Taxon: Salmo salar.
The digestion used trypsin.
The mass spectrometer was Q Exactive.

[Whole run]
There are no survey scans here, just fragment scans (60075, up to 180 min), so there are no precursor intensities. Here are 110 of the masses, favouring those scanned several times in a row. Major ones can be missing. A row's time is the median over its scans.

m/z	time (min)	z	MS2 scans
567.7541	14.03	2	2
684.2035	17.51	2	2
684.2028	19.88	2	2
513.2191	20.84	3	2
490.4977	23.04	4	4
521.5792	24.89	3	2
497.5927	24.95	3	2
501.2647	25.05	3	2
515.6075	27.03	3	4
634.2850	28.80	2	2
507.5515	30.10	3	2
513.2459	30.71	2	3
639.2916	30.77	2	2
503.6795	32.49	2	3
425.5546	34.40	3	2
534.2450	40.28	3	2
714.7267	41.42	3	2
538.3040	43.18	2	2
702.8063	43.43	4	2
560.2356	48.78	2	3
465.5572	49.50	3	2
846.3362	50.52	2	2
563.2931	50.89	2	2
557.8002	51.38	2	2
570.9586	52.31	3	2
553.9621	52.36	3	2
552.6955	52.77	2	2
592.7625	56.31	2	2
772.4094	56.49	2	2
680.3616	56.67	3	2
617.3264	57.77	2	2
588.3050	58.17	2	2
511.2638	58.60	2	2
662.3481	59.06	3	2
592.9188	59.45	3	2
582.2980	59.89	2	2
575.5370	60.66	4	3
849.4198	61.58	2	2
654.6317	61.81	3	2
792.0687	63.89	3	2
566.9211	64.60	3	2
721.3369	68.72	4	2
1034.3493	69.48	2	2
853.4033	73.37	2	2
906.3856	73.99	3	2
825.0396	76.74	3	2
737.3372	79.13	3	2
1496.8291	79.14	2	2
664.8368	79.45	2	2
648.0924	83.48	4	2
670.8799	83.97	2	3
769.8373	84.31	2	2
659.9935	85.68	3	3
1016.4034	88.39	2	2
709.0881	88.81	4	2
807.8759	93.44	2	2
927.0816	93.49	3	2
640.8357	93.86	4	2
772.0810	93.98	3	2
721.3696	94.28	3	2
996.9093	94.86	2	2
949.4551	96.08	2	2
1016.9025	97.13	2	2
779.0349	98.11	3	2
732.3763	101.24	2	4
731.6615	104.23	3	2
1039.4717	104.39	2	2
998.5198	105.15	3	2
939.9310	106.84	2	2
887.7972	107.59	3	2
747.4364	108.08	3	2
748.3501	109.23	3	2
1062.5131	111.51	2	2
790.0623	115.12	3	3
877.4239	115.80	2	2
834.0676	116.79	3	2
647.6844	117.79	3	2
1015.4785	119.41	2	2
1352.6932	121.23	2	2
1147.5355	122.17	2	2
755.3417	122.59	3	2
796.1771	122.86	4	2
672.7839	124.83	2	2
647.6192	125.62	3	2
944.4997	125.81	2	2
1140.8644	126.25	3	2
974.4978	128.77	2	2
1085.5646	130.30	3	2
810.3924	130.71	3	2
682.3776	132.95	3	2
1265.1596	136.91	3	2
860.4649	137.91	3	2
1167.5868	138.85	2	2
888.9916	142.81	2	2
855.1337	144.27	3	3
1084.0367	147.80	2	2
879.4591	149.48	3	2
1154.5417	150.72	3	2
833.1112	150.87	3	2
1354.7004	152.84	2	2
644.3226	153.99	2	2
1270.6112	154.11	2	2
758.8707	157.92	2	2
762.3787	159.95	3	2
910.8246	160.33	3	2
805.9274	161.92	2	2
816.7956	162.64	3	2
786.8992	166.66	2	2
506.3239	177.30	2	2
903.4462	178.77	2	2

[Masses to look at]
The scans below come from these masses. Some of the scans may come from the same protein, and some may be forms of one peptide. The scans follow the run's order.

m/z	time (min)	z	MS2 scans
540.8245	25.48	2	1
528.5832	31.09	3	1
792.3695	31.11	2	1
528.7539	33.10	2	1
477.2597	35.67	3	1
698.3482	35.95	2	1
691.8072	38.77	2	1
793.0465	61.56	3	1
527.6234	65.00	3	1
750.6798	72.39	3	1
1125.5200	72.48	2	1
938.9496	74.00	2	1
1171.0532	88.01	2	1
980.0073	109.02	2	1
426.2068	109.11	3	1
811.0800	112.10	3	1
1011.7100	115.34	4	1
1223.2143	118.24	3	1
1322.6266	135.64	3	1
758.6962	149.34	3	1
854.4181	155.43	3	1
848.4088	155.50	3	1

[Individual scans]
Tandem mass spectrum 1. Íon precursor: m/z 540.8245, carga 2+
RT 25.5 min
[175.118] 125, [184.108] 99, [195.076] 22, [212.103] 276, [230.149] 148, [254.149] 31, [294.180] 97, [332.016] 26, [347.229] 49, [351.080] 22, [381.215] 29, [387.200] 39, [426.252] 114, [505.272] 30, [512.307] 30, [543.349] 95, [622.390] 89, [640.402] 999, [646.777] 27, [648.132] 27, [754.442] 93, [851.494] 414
Assignments: y3 at 347.229, y5 at 543.349, y6 at 640.402, y7 at 754.442, y8 at 851.494, y8++ at 426.252, b2 at 230.149, y6-H2O at 622.390, internal PN-CO at 184.108, internal PN at 212.103, internal PPV at 294.180, internal PPVS at 381.215, internal PNPPV at 505.272
Top hit: TKPNPPVSLK [99%]
Protein: Uncharacterized protein (LOC106570873, A0ABM3CXL7)

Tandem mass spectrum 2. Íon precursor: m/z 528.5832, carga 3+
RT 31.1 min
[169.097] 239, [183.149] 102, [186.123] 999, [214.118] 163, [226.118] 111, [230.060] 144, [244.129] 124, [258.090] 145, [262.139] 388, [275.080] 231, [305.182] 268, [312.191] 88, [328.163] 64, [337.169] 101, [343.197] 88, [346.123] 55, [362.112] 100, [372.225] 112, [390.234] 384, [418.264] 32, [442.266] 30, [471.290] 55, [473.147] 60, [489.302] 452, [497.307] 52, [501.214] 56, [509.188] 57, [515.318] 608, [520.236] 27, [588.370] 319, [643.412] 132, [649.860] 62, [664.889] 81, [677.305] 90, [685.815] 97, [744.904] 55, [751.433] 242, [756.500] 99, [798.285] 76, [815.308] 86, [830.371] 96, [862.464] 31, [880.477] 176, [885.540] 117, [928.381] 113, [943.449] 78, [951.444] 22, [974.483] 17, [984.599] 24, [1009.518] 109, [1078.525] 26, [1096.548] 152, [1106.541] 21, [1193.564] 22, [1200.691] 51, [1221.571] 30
Assignments: y2 at 262.139, y3 at 390.234, y4 at 489.302, y5 at 588.370, y6 at 751.433, y7 at 880.477, y8 at 1009.518, y9 at 1096.548, y11++ at 685.815, b2 at 214.118, y2-H2O at 244.129, y3-H2O at 372.225, y4-H2O at 471.290, y7-H2O at 862.464, y10-NH3 at 1193.564, y11-NH3++ at 677.305, a2 at 186.123, internal C(cam)N at 275.080, internal VKD at 343.197, internal SEE at 346.123, internal C(cam)NS at 362.112, internal VVKD at 442.266, internal SEEY at 509.188
Top hit: NVC(cam)NSEEYVVKDK [99%]
Protein: Uncharacterized protein (LOC106570873, A0ABM3CXL7)

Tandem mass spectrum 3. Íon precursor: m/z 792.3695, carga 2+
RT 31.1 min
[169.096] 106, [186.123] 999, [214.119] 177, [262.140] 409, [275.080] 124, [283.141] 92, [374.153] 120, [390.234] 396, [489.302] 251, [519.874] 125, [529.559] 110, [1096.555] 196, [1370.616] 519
Same neutral mass as scan 2, in a different charge state and at about the same time. Shared peaks include that scan's b2, y2, y3, y4 and y9.
Assignments: y2 at 262.140, y3 at 390.234, y4 at 489.302, y9 at 1096.555, y11 at 1370.616, b2 at 214.119, b3 at 374.153, a2 at 186.123, internal C(cam)N at 275.080
Top hit: NVC(cam)NSEEYVVKDK [99%]
Protein: Uncharacterized protein (LOC106570873, A0ABM3CXL7)

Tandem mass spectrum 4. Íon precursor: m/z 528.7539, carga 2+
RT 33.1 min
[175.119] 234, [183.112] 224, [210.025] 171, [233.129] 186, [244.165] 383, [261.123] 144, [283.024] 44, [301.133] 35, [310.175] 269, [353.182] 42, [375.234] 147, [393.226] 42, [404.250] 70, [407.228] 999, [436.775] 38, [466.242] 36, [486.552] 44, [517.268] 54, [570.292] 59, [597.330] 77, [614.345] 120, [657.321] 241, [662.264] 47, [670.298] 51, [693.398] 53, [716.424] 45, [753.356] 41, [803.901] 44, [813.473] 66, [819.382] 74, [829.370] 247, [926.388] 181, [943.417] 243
Assignments: y2 at 310.175, y3 at 407.228, y4 at 570.292, y5 at 657.321, y7 at 829.370, y8 at 943.417, y8-NH3 at 926.388, internal YP-CO at 233.129, internal YP at 261.123
Top hit: INGDSYPYK [99%]
Protein: Uncharacterized protein (LOC106570873, A0ABM3CXL7)

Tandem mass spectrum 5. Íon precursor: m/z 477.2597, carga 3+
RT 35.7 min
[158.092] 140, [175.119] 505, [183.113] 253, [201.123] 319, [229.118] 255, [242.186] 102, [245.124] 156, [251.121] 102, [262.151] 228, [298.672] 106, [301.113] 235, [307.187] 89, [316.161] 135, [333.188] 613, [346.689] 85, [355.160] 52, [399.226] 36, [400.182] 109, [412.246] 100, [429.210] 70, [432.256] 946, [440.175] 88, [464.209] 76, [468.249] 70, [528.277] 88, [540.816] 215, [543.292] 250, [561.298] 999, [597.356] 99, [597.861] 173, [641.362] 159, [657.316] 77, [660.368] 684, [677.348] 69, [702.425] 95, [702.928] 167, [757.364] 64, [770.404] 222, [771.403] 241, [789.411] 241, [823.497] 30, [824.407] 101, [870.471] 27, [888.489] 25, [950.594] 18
Assignments: y1 at 175.119, y2 at 262.151, y3 at 333.188, y4 at 432.256, y5 at 561.298, y6 at 660.368, y7 at 789.411, b2 at 242.186, b6 at 641.362, b7 at 770.404, y1-NH3 at 158.092, y2-NH3 at 245.124, y3-NH3 at 316.161, y5-H2O at 543.292, y7-H2O at 771.403, y8-H2O at 870.471, y10-H2O++ at 528.277, internal VE-CO at 201.123, internal VE at 229.118, internal DGQ at 301.113, internal VEVA at 399.226, internal DGQV at 400.182, internal KDGQ at 429.210
Top hit: IKDGQVEVEVASR [99%]
Protein: Uncharacterized protein (LOC106570873, A0ABM3CXL7)

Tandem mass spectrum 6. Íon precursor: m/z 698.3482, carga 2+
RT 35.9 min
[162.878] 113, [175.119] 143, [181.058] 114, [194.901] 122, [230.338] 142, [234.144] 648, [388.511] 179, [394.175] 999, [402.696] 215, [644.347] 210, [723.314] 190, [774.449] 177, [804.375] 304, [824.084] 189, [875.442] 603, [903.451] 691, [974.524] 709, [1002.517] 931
Assignments: y2 at 234.144, y3 at 394.175, b5 at 644.347, b6 at 804.375, b6++ at 402.696, b7 at 903.451, b8 at 1002.517, a8 at 974.524
Top hit: RPYINC(cam)VVC(cam)SK [99%]
Protein: Retinoic acid receptor responder protein 2 (LOC123741599, A0ABM3EH65)

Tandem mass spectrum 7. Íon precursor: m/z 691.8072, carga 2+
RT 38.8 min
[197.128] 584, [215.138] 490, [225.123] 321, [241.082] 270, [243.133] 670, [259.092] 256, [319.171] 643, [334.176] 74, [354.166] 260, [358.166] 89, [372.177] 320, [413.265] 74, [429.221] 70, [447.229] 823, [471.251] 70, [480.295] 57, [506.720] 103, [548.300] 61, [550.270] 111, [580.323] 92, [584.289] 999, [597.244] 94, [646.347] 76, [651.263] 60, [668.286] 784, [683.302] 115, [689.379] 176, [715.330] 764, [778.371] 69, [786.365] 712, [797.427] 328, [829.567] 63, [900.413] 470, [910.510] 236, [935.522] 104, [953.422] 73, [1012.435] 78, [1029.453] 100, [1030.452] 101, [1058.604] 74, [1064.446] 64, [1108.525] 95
Assignments: y3 at 319.171, y4 at 447.229, y5 at 584.289, y6 at 715.330, y6++ at 358.166, y7 at 786.365, y8 at 900.413, y9 at 1029.453, b2 at 225.123, b3 at 354.166, b5 at 597.244, b6 at 668.286, b9 at 1064.446, y4-H2O at 429.221, y9-NH3++ at 506.720, b6-NH3 at 651.263, a2 at 197.128, internal IE-CO at 215.138, internal EE-H2O at 241.082, internal IE at 243.133, internal EE at 259.092, internal IEE at 372.177, y9 M+1 at 1030.452
Top hit: (pyro)-QIEENAMHQGSR [99%]
Protein: Uncharacterized protein (LOC106570873, A0ABM3CXL7)

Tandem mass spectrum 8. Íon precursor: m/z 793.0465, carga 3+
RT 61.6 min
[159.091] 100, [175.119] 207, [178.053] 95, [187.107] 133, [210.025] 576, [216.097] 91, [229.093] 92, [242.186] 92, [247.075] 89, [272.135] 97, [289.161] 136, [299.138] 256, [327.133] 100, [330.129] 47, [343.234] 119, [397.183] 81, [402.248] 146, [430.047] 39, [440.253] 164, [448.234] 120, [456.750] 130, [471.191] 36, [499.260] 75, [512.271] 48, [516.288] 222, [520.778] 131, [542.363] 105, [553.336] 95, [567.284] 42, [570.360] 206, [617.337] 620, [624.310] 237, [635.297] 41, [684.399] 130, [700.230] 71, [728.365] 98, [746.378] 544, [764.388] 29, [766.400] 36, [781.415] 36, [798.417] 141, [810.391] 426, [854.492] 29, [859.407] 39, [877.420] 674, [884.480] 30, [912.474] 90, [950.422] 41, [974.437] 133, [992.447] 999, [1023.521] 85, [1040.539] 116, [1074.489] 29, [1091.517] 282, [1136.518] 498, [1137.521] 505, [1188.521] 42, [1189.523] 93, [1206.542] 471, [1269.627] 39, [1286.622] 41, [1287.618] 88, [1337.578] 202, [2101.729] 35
Assignments: y1 at 175.119, y2 at 289.161, y3 at 402.248, y4 at 516.288, y5 at 617.337, y6 at 746.378, y7 at 877.420, y8 at 992.447, y9 at 1091.517, y10 at 1206.542, y11 at 1337.578, b2 at 242.186, b3 at 343.234, b5 at 570.360, b6 at 684.399, b8++ at 456.750, b9 at 1040.539, b9++ at 520.778, b11 at 1286.622, y2-NH3 at 272.135, y4-NH3 at 499.260, y6-H2O at 728.365, y7-H2O at 859.407, y8-H2O at 974.437, y9-NH3 at 1074.489, y10-H2O at 1188.521, y10-NH3 at 1189.523, b4-NH3 at 440.253, b5-NH3 at 553.336, b7-NH3 at 781.415, b8-NH3++ at 448.234, b9-NH3 at 1023.521, b9-NH3++ at 512.271, b11-NH3++ at 635.297, a5 at 542.363, internal TN at 216.097, internal NN at 229.093, internal MD at 247.075, internal DVD at 330.129, internal NNNQ at 471.191
Top hit: KITNINNNQMDVDMETNINR [99%]
Protein: Uncharacterized protein (LOC106570873, A0ABM3CXL7)

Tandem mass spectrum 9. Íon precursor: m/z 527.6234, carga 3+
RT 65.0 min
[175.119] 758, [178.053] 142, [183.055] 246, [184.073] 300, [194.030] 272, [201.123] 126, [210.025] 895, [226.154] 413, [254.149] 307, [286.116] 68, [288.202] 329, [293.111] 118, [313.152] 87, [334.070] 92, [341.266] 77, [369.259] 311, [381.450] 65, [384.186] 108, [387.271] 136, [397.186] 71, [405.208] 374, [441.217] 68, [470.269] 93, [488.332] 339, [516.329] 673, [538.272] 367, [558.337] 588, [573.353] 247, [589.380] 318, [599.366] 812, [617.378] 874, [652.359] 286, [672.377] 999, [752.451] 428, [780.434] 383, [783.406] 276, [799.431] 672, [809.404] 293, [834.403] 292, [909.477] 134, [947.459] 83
Assignments: y1 at 175.119, y2 at 288.202, y3 at 387.271, y5 at 558.337, y6 at 672.377, b3 at 369.259, b4 at 516.329, b5 at 617.378, b6 at 780.434, b7 at 909.477, y7-H2O at 783.406, y8-NH3 at 947.459, b5-H2O at 599.366, a3 at 341.266, a4 at 488.332, a5 at 589.380, internal NGN at 286.116, internal YE at 293.111
Top hit: RVLFTYENGNVLR [99%]
Protein: Uncharacterized protein (LOC106570873, A0ABM3CXL7)

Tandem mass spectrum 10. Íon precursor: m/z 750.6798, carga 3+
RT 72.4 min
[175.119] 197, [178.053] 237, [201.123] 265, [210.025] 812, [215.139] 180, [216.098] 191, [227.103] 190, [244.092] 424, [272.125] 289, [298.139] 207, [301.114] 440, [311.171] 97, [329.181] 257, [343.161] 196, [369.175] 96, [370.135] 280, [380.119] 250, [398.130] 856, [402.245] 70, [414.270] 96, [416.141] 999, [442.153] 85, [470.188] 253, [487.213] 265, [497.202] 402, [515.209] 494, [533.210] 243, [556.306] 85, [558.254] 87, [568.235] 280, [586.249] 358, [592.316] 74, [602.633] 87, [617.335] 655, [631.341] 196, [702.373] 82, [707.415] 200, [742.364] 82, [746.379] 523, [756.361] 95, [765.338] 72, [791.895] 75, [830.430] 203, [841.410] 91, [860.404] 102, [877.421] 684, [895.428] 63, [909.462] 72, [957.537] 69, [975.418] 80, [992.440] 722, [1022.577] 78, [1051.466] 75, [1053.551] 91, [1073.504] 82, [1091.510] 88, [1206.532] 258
Assignments: y1 at 175.119, y3 at 402.245, y5 at 617.335, y6 at 746.379, y7 at 877.421, y8 at 992.440, y9 at 1091.510, y10 at 1206.532, b2 at 215.139, b3 at 329.181, b5 at 556.306, y8-NH3 at 975.418, y9-H2O at 1073.504, b3-H2O at 311.171, b8-NH3 at 895.428
Top hit: ITNINNNQMDVDMETNINR isolated at M+1 [85%]; alternatively ITNINNN(deam)QMDVDMETNINR [5%]
Protein: Uncharacterized protein (LOC106570873, A0ABM3CXL7)

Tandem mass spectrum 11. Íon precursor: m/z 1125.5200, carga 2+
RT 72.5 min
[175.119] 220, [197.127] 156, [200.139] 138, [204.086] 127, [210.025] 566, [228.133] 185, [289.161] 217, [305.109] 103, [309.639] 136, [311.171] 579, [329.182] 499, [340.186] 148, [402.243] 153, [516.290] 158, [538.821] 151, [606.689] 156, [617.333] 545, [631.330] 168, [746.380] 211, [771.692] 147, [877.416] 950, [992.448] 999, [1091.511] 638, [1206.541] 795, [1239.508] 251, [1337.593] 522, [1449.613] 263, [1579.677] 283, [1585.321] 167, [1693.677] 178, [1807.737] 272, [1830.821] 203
Assignments: y1 at 175.119, y2 at 289.161, y3 at 402.243, y4 at 516.290, y5 at 617.333, y6 at 746.380, y7 at 877.416, y8 at 992.448, y9 at 1091.511, y10 at 1206.541, y11 at 1337.593, y13 at 1579.677, y15 at 1807.737, b3 at 329.182, b2-H2O at 197.127, b3-H2O at 311.171, internal NI-CO at 200.139, internal NI at 228.133
Top hit: ITNINNNQMDVDMETNINR isolated at M+1 [98%]
Protein: Uncharacterized protein (LOC106570873, A0ABM3CXL7)

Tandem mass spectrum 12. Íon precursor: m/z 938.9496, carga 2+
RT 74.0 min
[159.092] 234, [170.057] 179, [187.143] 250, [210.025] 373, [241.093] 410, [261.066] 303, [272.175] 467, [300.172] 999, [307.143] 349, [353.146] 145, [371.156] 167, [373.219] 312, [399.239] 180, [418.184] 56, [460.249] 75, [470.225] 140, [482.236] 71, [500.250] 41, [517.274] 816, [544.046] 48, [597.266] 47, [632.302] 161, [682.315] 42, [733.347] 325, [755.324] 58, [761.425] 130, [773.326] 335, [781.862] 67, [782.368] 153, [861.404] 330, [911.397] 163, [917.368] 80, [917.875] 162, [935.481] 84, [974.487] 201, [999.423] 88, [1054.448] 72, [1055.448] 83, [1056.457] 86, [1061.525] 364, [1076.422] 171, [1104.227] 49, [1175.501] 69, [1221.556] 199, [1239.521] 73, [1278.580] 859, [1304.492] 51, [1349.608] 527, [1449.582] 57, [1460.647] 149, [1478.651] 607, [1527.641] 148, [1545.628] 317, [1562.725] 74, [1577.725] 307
Assignments: y3 at 373.219, y4 at 460.249, y5 at 517.274, y6 at 632.302, y7 at 733.347, y8 at 861.404, y9 at 974.487, y10 at 1061.525, y11 at 1221.556, y12 at 1278.580, y13 at 1349.608, y14 at 1478.651, y15 at 1577.725, b2 at 300.172, b3 at 399.239, y5-NH3 at 500.250, y14-H2O at 1460.647, a2 at 272.175, imm W at 159.092
Top hit: LWVEAGC(cam)SLQTDGSPTR [99%]
Protein: Uncharacterized protein (LOC106570873, A0ABM3CXL7)

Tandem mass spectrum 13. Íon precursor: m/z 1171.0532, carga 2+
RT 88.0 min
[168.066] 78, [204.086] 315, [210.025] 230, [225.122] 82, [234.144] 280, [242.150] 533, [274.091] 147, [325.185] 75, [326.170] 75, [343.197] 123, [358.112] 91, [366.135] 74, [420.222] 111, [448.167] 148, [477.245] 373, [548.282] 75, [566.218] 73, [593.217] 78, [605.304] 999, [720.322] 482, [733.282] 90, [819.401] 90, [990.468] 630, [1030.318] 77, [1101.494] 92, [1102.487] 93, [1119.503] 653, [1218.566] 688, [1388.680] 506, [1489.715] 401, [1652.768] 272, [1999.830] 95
Assignments: y2 at 234.144, y3 at 420.222, y4 at 477.245, y5 at 548.282, y6 at 605.304, y7 at 720.322, y8 at 819.401, y10 at 990.468, y11 at 1119.503, y12 at 1218.566, y14 at 1388.680, y15 at 1489.715, b2 at 242.150, b3 at 343.197, y11-H2O at 1101.494, y11-NH3 at 1102.487, b2-NH3 at 225.122, b3-H2O at 325.185, b3-NH3 at 326.170
Top hit: LQTSGSDYTGIVEGNVDGAGWSK [99%]
Protein: Uncharacterized protein (LOC106570873, A0ABM3CXL7)

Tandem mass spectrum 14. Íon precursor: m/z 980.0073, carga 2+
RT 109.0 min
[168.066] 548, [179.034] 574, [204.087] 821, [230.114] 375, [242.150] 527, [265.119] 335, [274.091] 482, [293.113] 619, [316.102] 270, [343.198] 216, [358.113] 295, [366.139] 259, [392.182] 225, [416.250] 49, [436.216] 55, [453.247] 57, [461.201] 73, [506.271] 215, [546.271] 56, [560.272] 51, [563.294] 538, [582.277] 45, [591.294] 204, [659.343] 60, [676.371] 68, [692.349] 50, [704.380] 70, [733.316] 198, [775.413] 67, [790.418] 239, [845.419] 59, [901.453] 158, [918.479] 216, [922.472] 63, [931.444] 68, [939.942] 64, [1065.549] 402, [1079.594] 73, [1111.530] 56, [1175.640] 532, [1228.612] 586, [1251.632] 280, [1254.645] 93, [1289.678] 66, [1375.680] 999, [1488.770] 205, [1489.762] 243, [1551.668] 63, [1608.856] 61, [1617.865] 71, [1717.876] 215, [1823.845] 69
Assignments: y4 at 506.271, y5 at 563.294, y6 at 676.371, y7 at 790.418, y8 at 918.479, y9 at 1065.549, y10 at 1228.612, y11 at 1375.680, y12 at 1488.770, y14 at 1717.876, b2 at 242.150, b3 at 343.198, y5-NH3 at 546.271, y8-NH3 at 901.453, b4-H2O at 453.247, y12 M+1 at 1489.762
Top hit: IQTQIFYFQNIGPYAR [99%]
Protein: Uncharacterized protein (LOC106570873, A0ABM3CXL7)

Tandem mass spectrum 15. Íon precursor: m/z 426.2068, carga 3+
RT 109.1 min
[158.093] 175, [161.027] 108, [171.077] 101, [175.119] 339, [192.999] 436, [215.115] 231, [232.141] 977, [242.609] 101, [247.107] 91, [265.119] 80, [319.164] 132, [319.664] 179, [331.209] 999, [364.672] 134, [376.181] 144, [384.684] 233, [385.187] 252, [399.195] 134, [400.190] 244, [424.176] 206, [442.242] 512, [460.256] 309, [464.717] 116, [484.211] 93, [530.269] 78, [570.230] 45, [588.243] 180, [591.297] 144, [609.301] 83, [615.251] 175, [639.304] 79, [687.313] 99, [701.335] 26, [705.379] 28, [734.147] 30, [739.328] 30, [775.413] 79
Assignments: y1 at 175.119, y2 at 232.141, y3 at 331.209, y4 at 460.256, y7++ at 376.181, y1-NH3 at 158.093, y2-NH3 at 215.115, y4-H2O at 442.242
Top hit: YLTFM(ox)SGEVGR isolated at M+1 [95%]
Protein: non-specific serine/threonine protein kinase (LOC106601756, A0ABM3EKC2)

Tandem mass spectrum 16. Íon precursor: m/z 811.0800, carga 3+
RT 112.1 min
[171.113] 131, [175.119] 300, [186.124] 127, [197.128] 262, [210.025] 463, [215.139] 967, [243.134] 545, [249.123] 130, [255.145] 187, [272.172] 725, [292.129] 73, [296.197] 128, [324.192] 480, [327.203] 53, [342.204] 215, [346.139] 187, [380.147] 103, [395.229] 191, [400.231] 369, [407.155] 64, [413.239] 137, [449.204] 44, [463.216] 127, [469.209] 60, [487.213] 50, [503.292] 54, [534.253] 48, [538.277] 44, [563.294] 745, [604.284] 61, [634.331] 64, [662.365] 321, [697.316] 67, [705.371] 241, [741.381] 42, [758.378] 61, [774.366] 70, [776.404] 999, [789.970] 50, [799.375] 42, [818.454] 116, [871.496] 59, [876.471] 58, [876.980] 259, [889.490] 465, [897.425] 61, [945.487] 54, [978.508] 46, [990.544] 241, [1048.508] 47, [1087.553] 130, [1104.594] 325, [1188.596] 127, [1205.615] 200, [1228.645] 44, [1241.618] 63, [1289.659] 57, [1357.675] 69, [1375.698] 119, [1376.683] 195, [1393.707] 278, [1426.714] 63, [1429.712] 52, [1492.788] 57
Assignments: y1 at 175.119, y2 at 272.172, y3 at 400.231, y4 at 563.294, y5 at 662.365, y6 at 776.404, y7 at 889.490, y8 at 990.544, y9 at 1104.594, y10 at 1205.615, y12 at 1393.707, y13 at 1492.788, b2 at 243.134, b3 at 342.204, b4 at 413.239, y2-NH3 at 255.145, y9-NH3 at 1087.553, y10-NH3 at 1188.596, y11-NH3 at 1289.659, y12-H2O at 1375.698, y12-NH3 at 1376.683, b3-H2O at 324.192, b4-H2O at 395.229, b7-H2O at 774.366, a2 at 215.139, internal VA at 171.113, internal TF at 249.123, internal YQ at 292.129, internal LNV at 327.203, internal YDT at 380.147, internal VAYD at 449.204, internal DTFV at 463.216
Top hit: EIVAYDTFVSTTNTLNVYQPR [99%]
Protein: Uncharacterized protein (LOC106570873, A0ABM3CXL7)

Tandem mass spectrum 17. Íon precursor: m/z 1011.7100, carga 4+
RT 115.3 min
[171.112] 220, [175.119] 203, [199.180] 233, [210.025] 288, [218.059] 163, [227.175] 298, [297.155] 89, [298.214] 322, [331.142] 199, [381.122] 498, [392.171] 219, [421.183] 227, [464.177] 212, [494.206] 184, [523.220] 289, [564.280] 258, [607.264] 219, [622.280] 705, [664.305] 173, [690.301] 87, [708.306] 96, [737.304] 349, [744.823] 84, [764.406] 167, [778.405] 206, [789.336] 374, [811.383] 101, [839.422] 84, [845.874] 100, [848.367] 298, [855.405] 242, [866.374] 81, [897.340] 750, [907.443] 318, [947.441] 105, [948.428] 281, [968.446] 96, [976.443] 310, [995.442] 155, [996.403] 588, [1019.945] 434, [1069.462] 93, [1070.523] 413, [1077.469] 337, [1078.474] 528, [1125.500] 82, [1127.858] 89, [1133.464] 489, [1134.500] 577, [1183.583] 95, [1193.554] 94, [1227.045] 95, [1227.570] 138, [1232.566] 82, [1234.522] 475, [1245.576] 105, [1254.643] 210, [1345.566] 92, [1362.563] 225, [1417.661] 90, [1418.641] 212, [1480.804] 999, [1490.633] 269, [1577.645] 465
Assignments: y1 at 175.119, y3 at 392.171, y4 at 523.220, y5 at 622.280, y6 at 737.304, y7 at 897.340, y8 at 996.403, y9 at 1133.464, y10 at 1234.522, y11 at 1362.563, y12 at 1490.633, y13 at 1577.645, y13++ at 789.336, y14++ at 845.874, y17++ at 976.443, y18++ at 1019.945, y19++ at 1077.469, y22++ at 1227.045, b2 at 171.112, b3 at 331.142, b6 at 664.305, b7 at 811.383, b12 at 1417.661, y11-NH3 at 1345.566, y20-NH3++ at 1125.500, b9-H2O at 947.441, internal C(cam)G at 218.059, internal C(cam)GY at 381.122, internal PGHE at 421.183, internal C(cam)GYL at 494.206, internal PGHEW at 607.264, internal PGHEWT at 708.306
Top hit: AVC(cam)GYLFPGHEWTASVIDSGGFISQQTHVC(cam)DVMGC(cam)R isolated at M+2 [99%]
Protein: Uncharacterized protein (LOC106570873, A0ABM3CXL7)

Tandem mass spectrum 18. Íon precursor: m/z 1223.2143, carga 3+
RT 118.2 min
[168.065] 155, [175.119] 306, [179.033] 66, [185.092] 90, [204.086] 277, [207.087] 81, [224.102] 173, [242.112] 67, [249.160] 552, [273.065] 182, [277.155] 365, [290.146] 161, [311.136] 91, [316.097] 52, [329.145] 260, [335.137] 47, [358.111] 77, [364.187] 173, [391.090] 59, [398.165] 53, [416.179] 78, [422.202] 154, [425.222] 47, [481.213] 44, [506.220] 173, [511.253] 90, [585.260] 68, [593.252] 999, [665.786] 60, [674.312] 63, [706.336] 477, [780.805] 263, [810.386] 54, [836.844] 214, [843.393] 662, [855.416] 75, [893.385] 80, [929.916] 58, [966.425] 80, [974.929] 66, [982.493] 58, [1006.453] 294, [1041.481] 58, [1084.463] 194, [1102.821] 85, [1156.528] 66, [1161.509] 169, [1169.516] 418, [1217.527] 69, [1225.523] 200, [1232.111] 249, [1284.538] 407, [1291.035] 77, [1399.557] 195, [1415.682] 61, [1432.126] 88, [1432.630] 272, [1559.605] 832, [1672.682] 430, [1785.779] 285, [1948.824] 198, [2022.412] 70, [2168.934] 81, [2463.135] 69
Assignments: y1 at 175.119, y2 at 290.146, y4 at 506.220, y5 at 593.252, y6 at 706.336, y7 at 843.393, y7++ at 422.202, y8 at 1006.453, y9 at 1169.516, y9++ at 585.260, y10 at 1284.538, y11 at 1399.557, y12 at 1559.605, y13 at 1672.682, y13++ at 836.844, y14 at 1785.779, y14++ at 893.385, y15 at 1948.824, y15++ at 974.929, y20++ at 1225.523, y24++ at 1432.126, b2 at 277.155, b3 at 364.187, y15-NH3++ at 966.425, b7-H2O at 674.312, a2 at 249.160, precursor-NH3+++ at 1217.527, internal SP at 185.092, internal PSG-H2O at 224.102, internal PSG at 242.112, internal SPSG at 329.145, internal C(cam)DD at 391.090, y24++ M+1 at 1432.630
Top hit: LYSPSGSIGNLEEGDSLYLIC(cam)DDYYHISSEDR [98%]
Protein: Uncharacterized protein (LOC106570873, A0ABM3CXL7)

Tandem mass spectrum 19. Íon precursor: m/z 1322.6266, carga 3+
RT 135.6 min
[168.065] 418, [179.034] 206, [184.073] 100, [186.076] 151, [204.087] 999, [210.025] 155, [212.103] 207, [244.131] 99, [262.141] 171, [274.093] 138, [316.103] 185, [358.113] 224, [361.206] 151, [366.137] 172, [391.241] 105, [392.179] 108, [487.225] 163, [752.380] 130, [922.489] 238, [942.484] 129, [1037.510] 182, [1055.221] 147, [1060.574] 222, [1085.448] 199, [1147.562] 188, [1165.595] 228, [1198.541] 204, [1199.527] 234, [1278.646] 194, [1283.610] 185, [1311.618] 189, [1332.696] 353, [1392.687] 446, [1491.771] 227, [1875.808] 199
Assignments: y2 at 262.141, y3 at 361.206, y6 at 752.380, y8 at 922.489, y9 at 1037.510, y10 at 1165.595, y11 at 1278.646, y12 at 1392.687, y13 at 1491.771, b10 at 1085.448, b11 at 1198.541, b12 at 1311.618, b17 at 1875.808, y2-H2O at 244.131, y10-H2O at 1147.562, internal LYD at 392.179
Top hit: TITC(cam)HGGDWGLITSSC(cam)EPNFQLVNIQDGLYDLVDK [90%]
Protein: Uncharacterized protein (LOC106570873, A0ABM3CXL7)

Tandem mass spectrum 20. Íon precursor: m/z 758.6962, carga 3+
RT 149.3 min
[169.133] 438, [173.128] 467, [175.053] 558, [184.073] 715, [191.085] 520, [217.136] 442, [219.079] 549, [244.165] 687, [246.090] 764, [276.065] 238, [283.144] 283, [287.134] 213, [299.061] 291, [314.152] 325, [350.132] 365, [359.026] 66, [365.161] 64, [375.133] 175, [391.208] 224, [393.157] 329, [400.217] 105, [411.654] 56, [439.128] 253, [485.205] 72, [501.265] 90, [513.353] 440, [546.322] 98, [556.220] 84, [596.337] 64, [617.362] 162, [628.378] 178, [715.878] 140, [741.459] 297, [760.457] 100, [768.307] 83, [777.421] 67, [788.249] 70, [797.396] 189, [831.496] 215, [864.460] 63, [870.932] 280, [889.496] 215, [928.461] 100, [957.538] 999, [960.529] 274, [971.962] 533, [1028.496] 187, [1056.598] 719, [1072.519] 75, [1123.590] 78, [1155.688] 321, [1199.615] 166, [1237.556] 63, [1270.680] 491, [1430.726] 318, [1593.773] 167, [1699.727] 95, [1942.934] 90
Assignments: y2 at 244.165, y4 at 513.353, y5 at 628.378, y6 at 741.459, y8 at 957.538, y9 at 1056.598, y10 at 1155.688, y11 at 1270.680, y12 at 1430.726, y12++ at 715.878, y13 at 1593.773, y13++ at 797.396, y14++ at 870.932, y15++ at 928.461, y16 at 1942.934, y16++ at 971.962, y17++ at 1028.496, b2 at 219.079, b3-H2O at 314.152, a2 at 191.085, internal C(cam)D at 276.065, internal SDF at 350.132, internal C(cam)DV at 375.133, internal YC(cam)D at 439.128
Top hit: MSISDFYC(cam)DVVSELDRLPK [99%]
Protein: Uncharacterized protein (LOC106570873, A0ABM3CXL7)

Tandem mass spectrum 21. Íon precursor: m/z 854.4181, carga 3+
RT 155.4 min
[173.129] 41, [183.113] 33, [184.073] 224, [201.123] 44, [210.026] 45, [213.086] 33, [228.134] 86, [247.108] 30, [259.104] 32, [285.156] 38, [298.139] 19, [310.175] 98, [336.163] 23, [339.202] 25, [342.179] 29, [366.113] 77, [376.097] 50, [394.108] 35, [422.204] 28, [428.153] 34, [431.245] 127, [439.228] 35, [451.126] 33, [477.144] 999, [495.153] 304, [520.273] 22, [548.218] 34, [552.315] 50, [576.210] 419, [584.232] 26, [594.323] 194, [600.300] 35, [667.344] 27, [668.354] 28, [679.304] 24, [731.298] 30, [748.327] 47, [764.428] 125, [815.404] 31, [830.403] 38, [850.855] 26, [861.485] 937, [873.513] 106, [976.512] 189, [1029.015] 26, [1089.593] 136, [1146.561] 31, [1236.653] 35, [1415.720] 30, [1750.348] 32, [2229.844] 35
Assignments: y2 at 310.175, y5 at 594.323, y7 at 764.428, y8 at 861.485, y8++ at 431.245, y9 at 976.512, y10 at 1089.593, y11 at 1236.653, y4-NH3 at 520.273, y12-NH3++ at 667.344, internal GIG at 228.134, internal GNS at 259.104, internal IGN at 285.156, internal GIGN at 342.179, internal PGIGN at 439.228, internal PGIGNI at 552.315
Top hit: C(cam)SYTVIGNSLDNFIDPGIGNIYK isolated at M+1 [85%]
Protein: Uncharacterized protein (LOC106570873, A0ABM3CXL7)

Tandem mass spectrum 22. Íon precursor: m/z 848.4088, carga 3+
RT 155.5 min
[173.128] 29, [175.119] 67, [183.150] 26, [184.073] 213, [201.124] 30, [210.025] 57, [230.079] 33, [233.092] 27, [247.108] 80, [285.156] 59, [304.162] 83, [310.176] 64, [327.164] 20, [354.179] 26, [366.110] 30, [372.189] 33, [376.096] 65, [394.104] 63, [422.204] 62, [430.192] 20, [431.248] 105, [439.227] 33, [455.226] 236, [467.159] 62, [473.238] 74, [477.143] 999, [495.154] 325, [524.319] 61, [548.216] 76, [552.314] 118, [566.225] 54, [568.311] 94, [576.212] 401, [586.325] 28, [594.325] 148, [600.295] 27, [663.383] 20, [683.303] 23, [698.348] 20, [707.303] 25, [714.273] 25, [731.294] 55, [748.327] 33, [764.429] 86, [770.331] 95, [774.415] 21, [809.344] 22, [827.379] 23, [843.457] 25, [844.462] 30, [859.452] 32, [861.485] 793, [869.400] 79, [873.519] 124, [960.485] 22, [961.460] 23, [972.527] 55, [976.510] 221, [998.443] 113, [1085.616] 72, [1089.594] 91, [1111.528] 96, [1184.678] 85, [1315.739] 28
Assignments: y2 at 310.176, y5 at 594.325, y7 at 764.429, y8 at 861.485, y8++ at 431.248, y9 at 976.510, y10 at 1089.594, b3 at 394.104, b4 at 495.154, b6 at 707.303, y8-NH3 at 844.462, b3-H2O at 376.096, b4-H2O at 477.143, b5-H2O at 576.212, a3 at 366.110, a4 at 467.159, internal TV-CO at 173.128, internal TV at 201.124, internal DN at 230.079, internal IGN at 285.156, internal IGNS at 372.189, internal NSLD at 430.192, internal PGIGN at 439.227, internal FIDP at 473.238, internal PGIGNI at 552.314
Top hit: C(pyrocam)SYTVIGNSLDNFIDPGIGNIYK [40%]
Protein: Uncharacterized protein (LOC106570873, A0ABM3CXL7), if the peptide is right

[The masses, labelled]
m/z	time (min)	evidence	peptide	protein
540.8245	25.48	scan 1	TKPNPPVSLK	Uncharacterized protein (A0ABM3CXL7)
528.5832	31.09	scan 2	NVC(cam)NSEEYVVKDK	Uncharacterized protein (A0ABM3CXL7)
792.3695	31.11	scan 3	NVC(cam)NSEEYVVKDK	Uncharacterized protein (A0ABM3CXL7)
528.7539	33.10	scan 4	INGDSYPYK	Uncharacterized protein (A0ABM3CXL7)
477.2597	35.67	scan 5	IKDGQVEVEVASR	Uncharacterized protein (A0ABM3CXL7)
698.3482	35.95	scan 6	RPYINC(cam)VVC(cam)SK	Retinoic acid receptor responder protein 2 (A0ABM3EH65)
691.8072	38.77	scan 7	(pyro)-QIEENAMHQGSR	Uncharacterized protein (A0ABM3CXL7)
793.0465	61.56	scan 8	KITNINNNQMDVDMETNINR	Uncharacterized protein (A0ABM3CXL7)
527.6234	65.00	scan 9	RVLFTYENGNVLR	Uncharacterized protein (A0ABM3CXL7)
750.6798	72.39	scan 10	ITNINNNQMDVDMETNINR isolated at M+1	Uncharacterized protein (A0ABM3CXL7)
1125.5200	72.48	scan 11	ITNINNNQMDVDMETNINR isolated at M+1	Uncharacterized protein (A0ABM3CXL7)
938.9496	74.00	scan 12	LWVEAGC(cam)SLQTDGSPTR	Uncharacterized protein (A0ABM3CXL7)
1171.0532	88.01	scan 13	LQTSGSDYTGIVEGNVDGAGWSK	Uncharacterized protein (A0ABM3CXL7)
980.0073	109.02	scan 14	IQTQIFYFQNIGPYAR	Uncharacterized protein (A0ABM3CXL7)
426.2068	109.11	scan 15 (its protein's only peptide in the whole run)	YLTFM(ox)SGEVGR isolated at M+1	non-specific serine/threonine protein kinase (A0ABM3EKC2) (rests on one peptide)
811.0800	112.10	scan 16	EIVAYDTFVSTTNTLNVYQPR	Uncharacterized protein (A0ABM3CXL7)
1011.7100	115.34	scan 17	AVC(cam)GYLFPGHEWTASVIDSGGFISQQTHVC(cam)DVMGC(cam)R isolated at M+2	Uncharacterized protein (A0ABM3CXL7)
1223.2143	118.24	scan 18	LYSPSGSIGNLEEGDSLYLIC(cam)DDYYHISSEDR	Uncharacterized protein (A0ABM3CXL7)
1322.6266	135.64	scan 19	TITC(cam)HGGDWGLITSSC(cam)EPNFQLVNIQDGLYDLVDK	Uncharacterized protein (A0ABM3CXL7)
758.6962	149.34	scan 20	MSISDFYC(cam)DVVSELDRLPK	Uncharacterized protein (A0ABM3CXL7)
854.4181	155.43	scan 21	C(cam)SYTVIGNSLDNFIDPGIGNIYK isolated at M+1	Uncharacterized protein (A0ABM3CXL7)
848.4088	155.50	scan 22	C(pyrocam)SYTVIGNSLDNFIDPGIGNIYK (only a guess)	Uncharacterized protein (A0ABM3CXL7), if the peptide is right

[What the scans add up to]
- Scans 1, 2, 3, 4, 5, 7, 8, 9, 10, 11, 12, 13, 14, 16, 17, 18, 19, 20 and 21: 17 peptides of Uncharacterized protein (LOC106570873, A0ABM3CXL7). These scans cover residues 199-219, 259-271, 276-295, 322-334, 338-350, 373-384, 567-585, 1267-1289, 1383-1391, 1794-1803, 2064-2146, 2171-2193, 2204-2239 and 2330-2346 of its 2626 residues. Scan 22 may belong here too.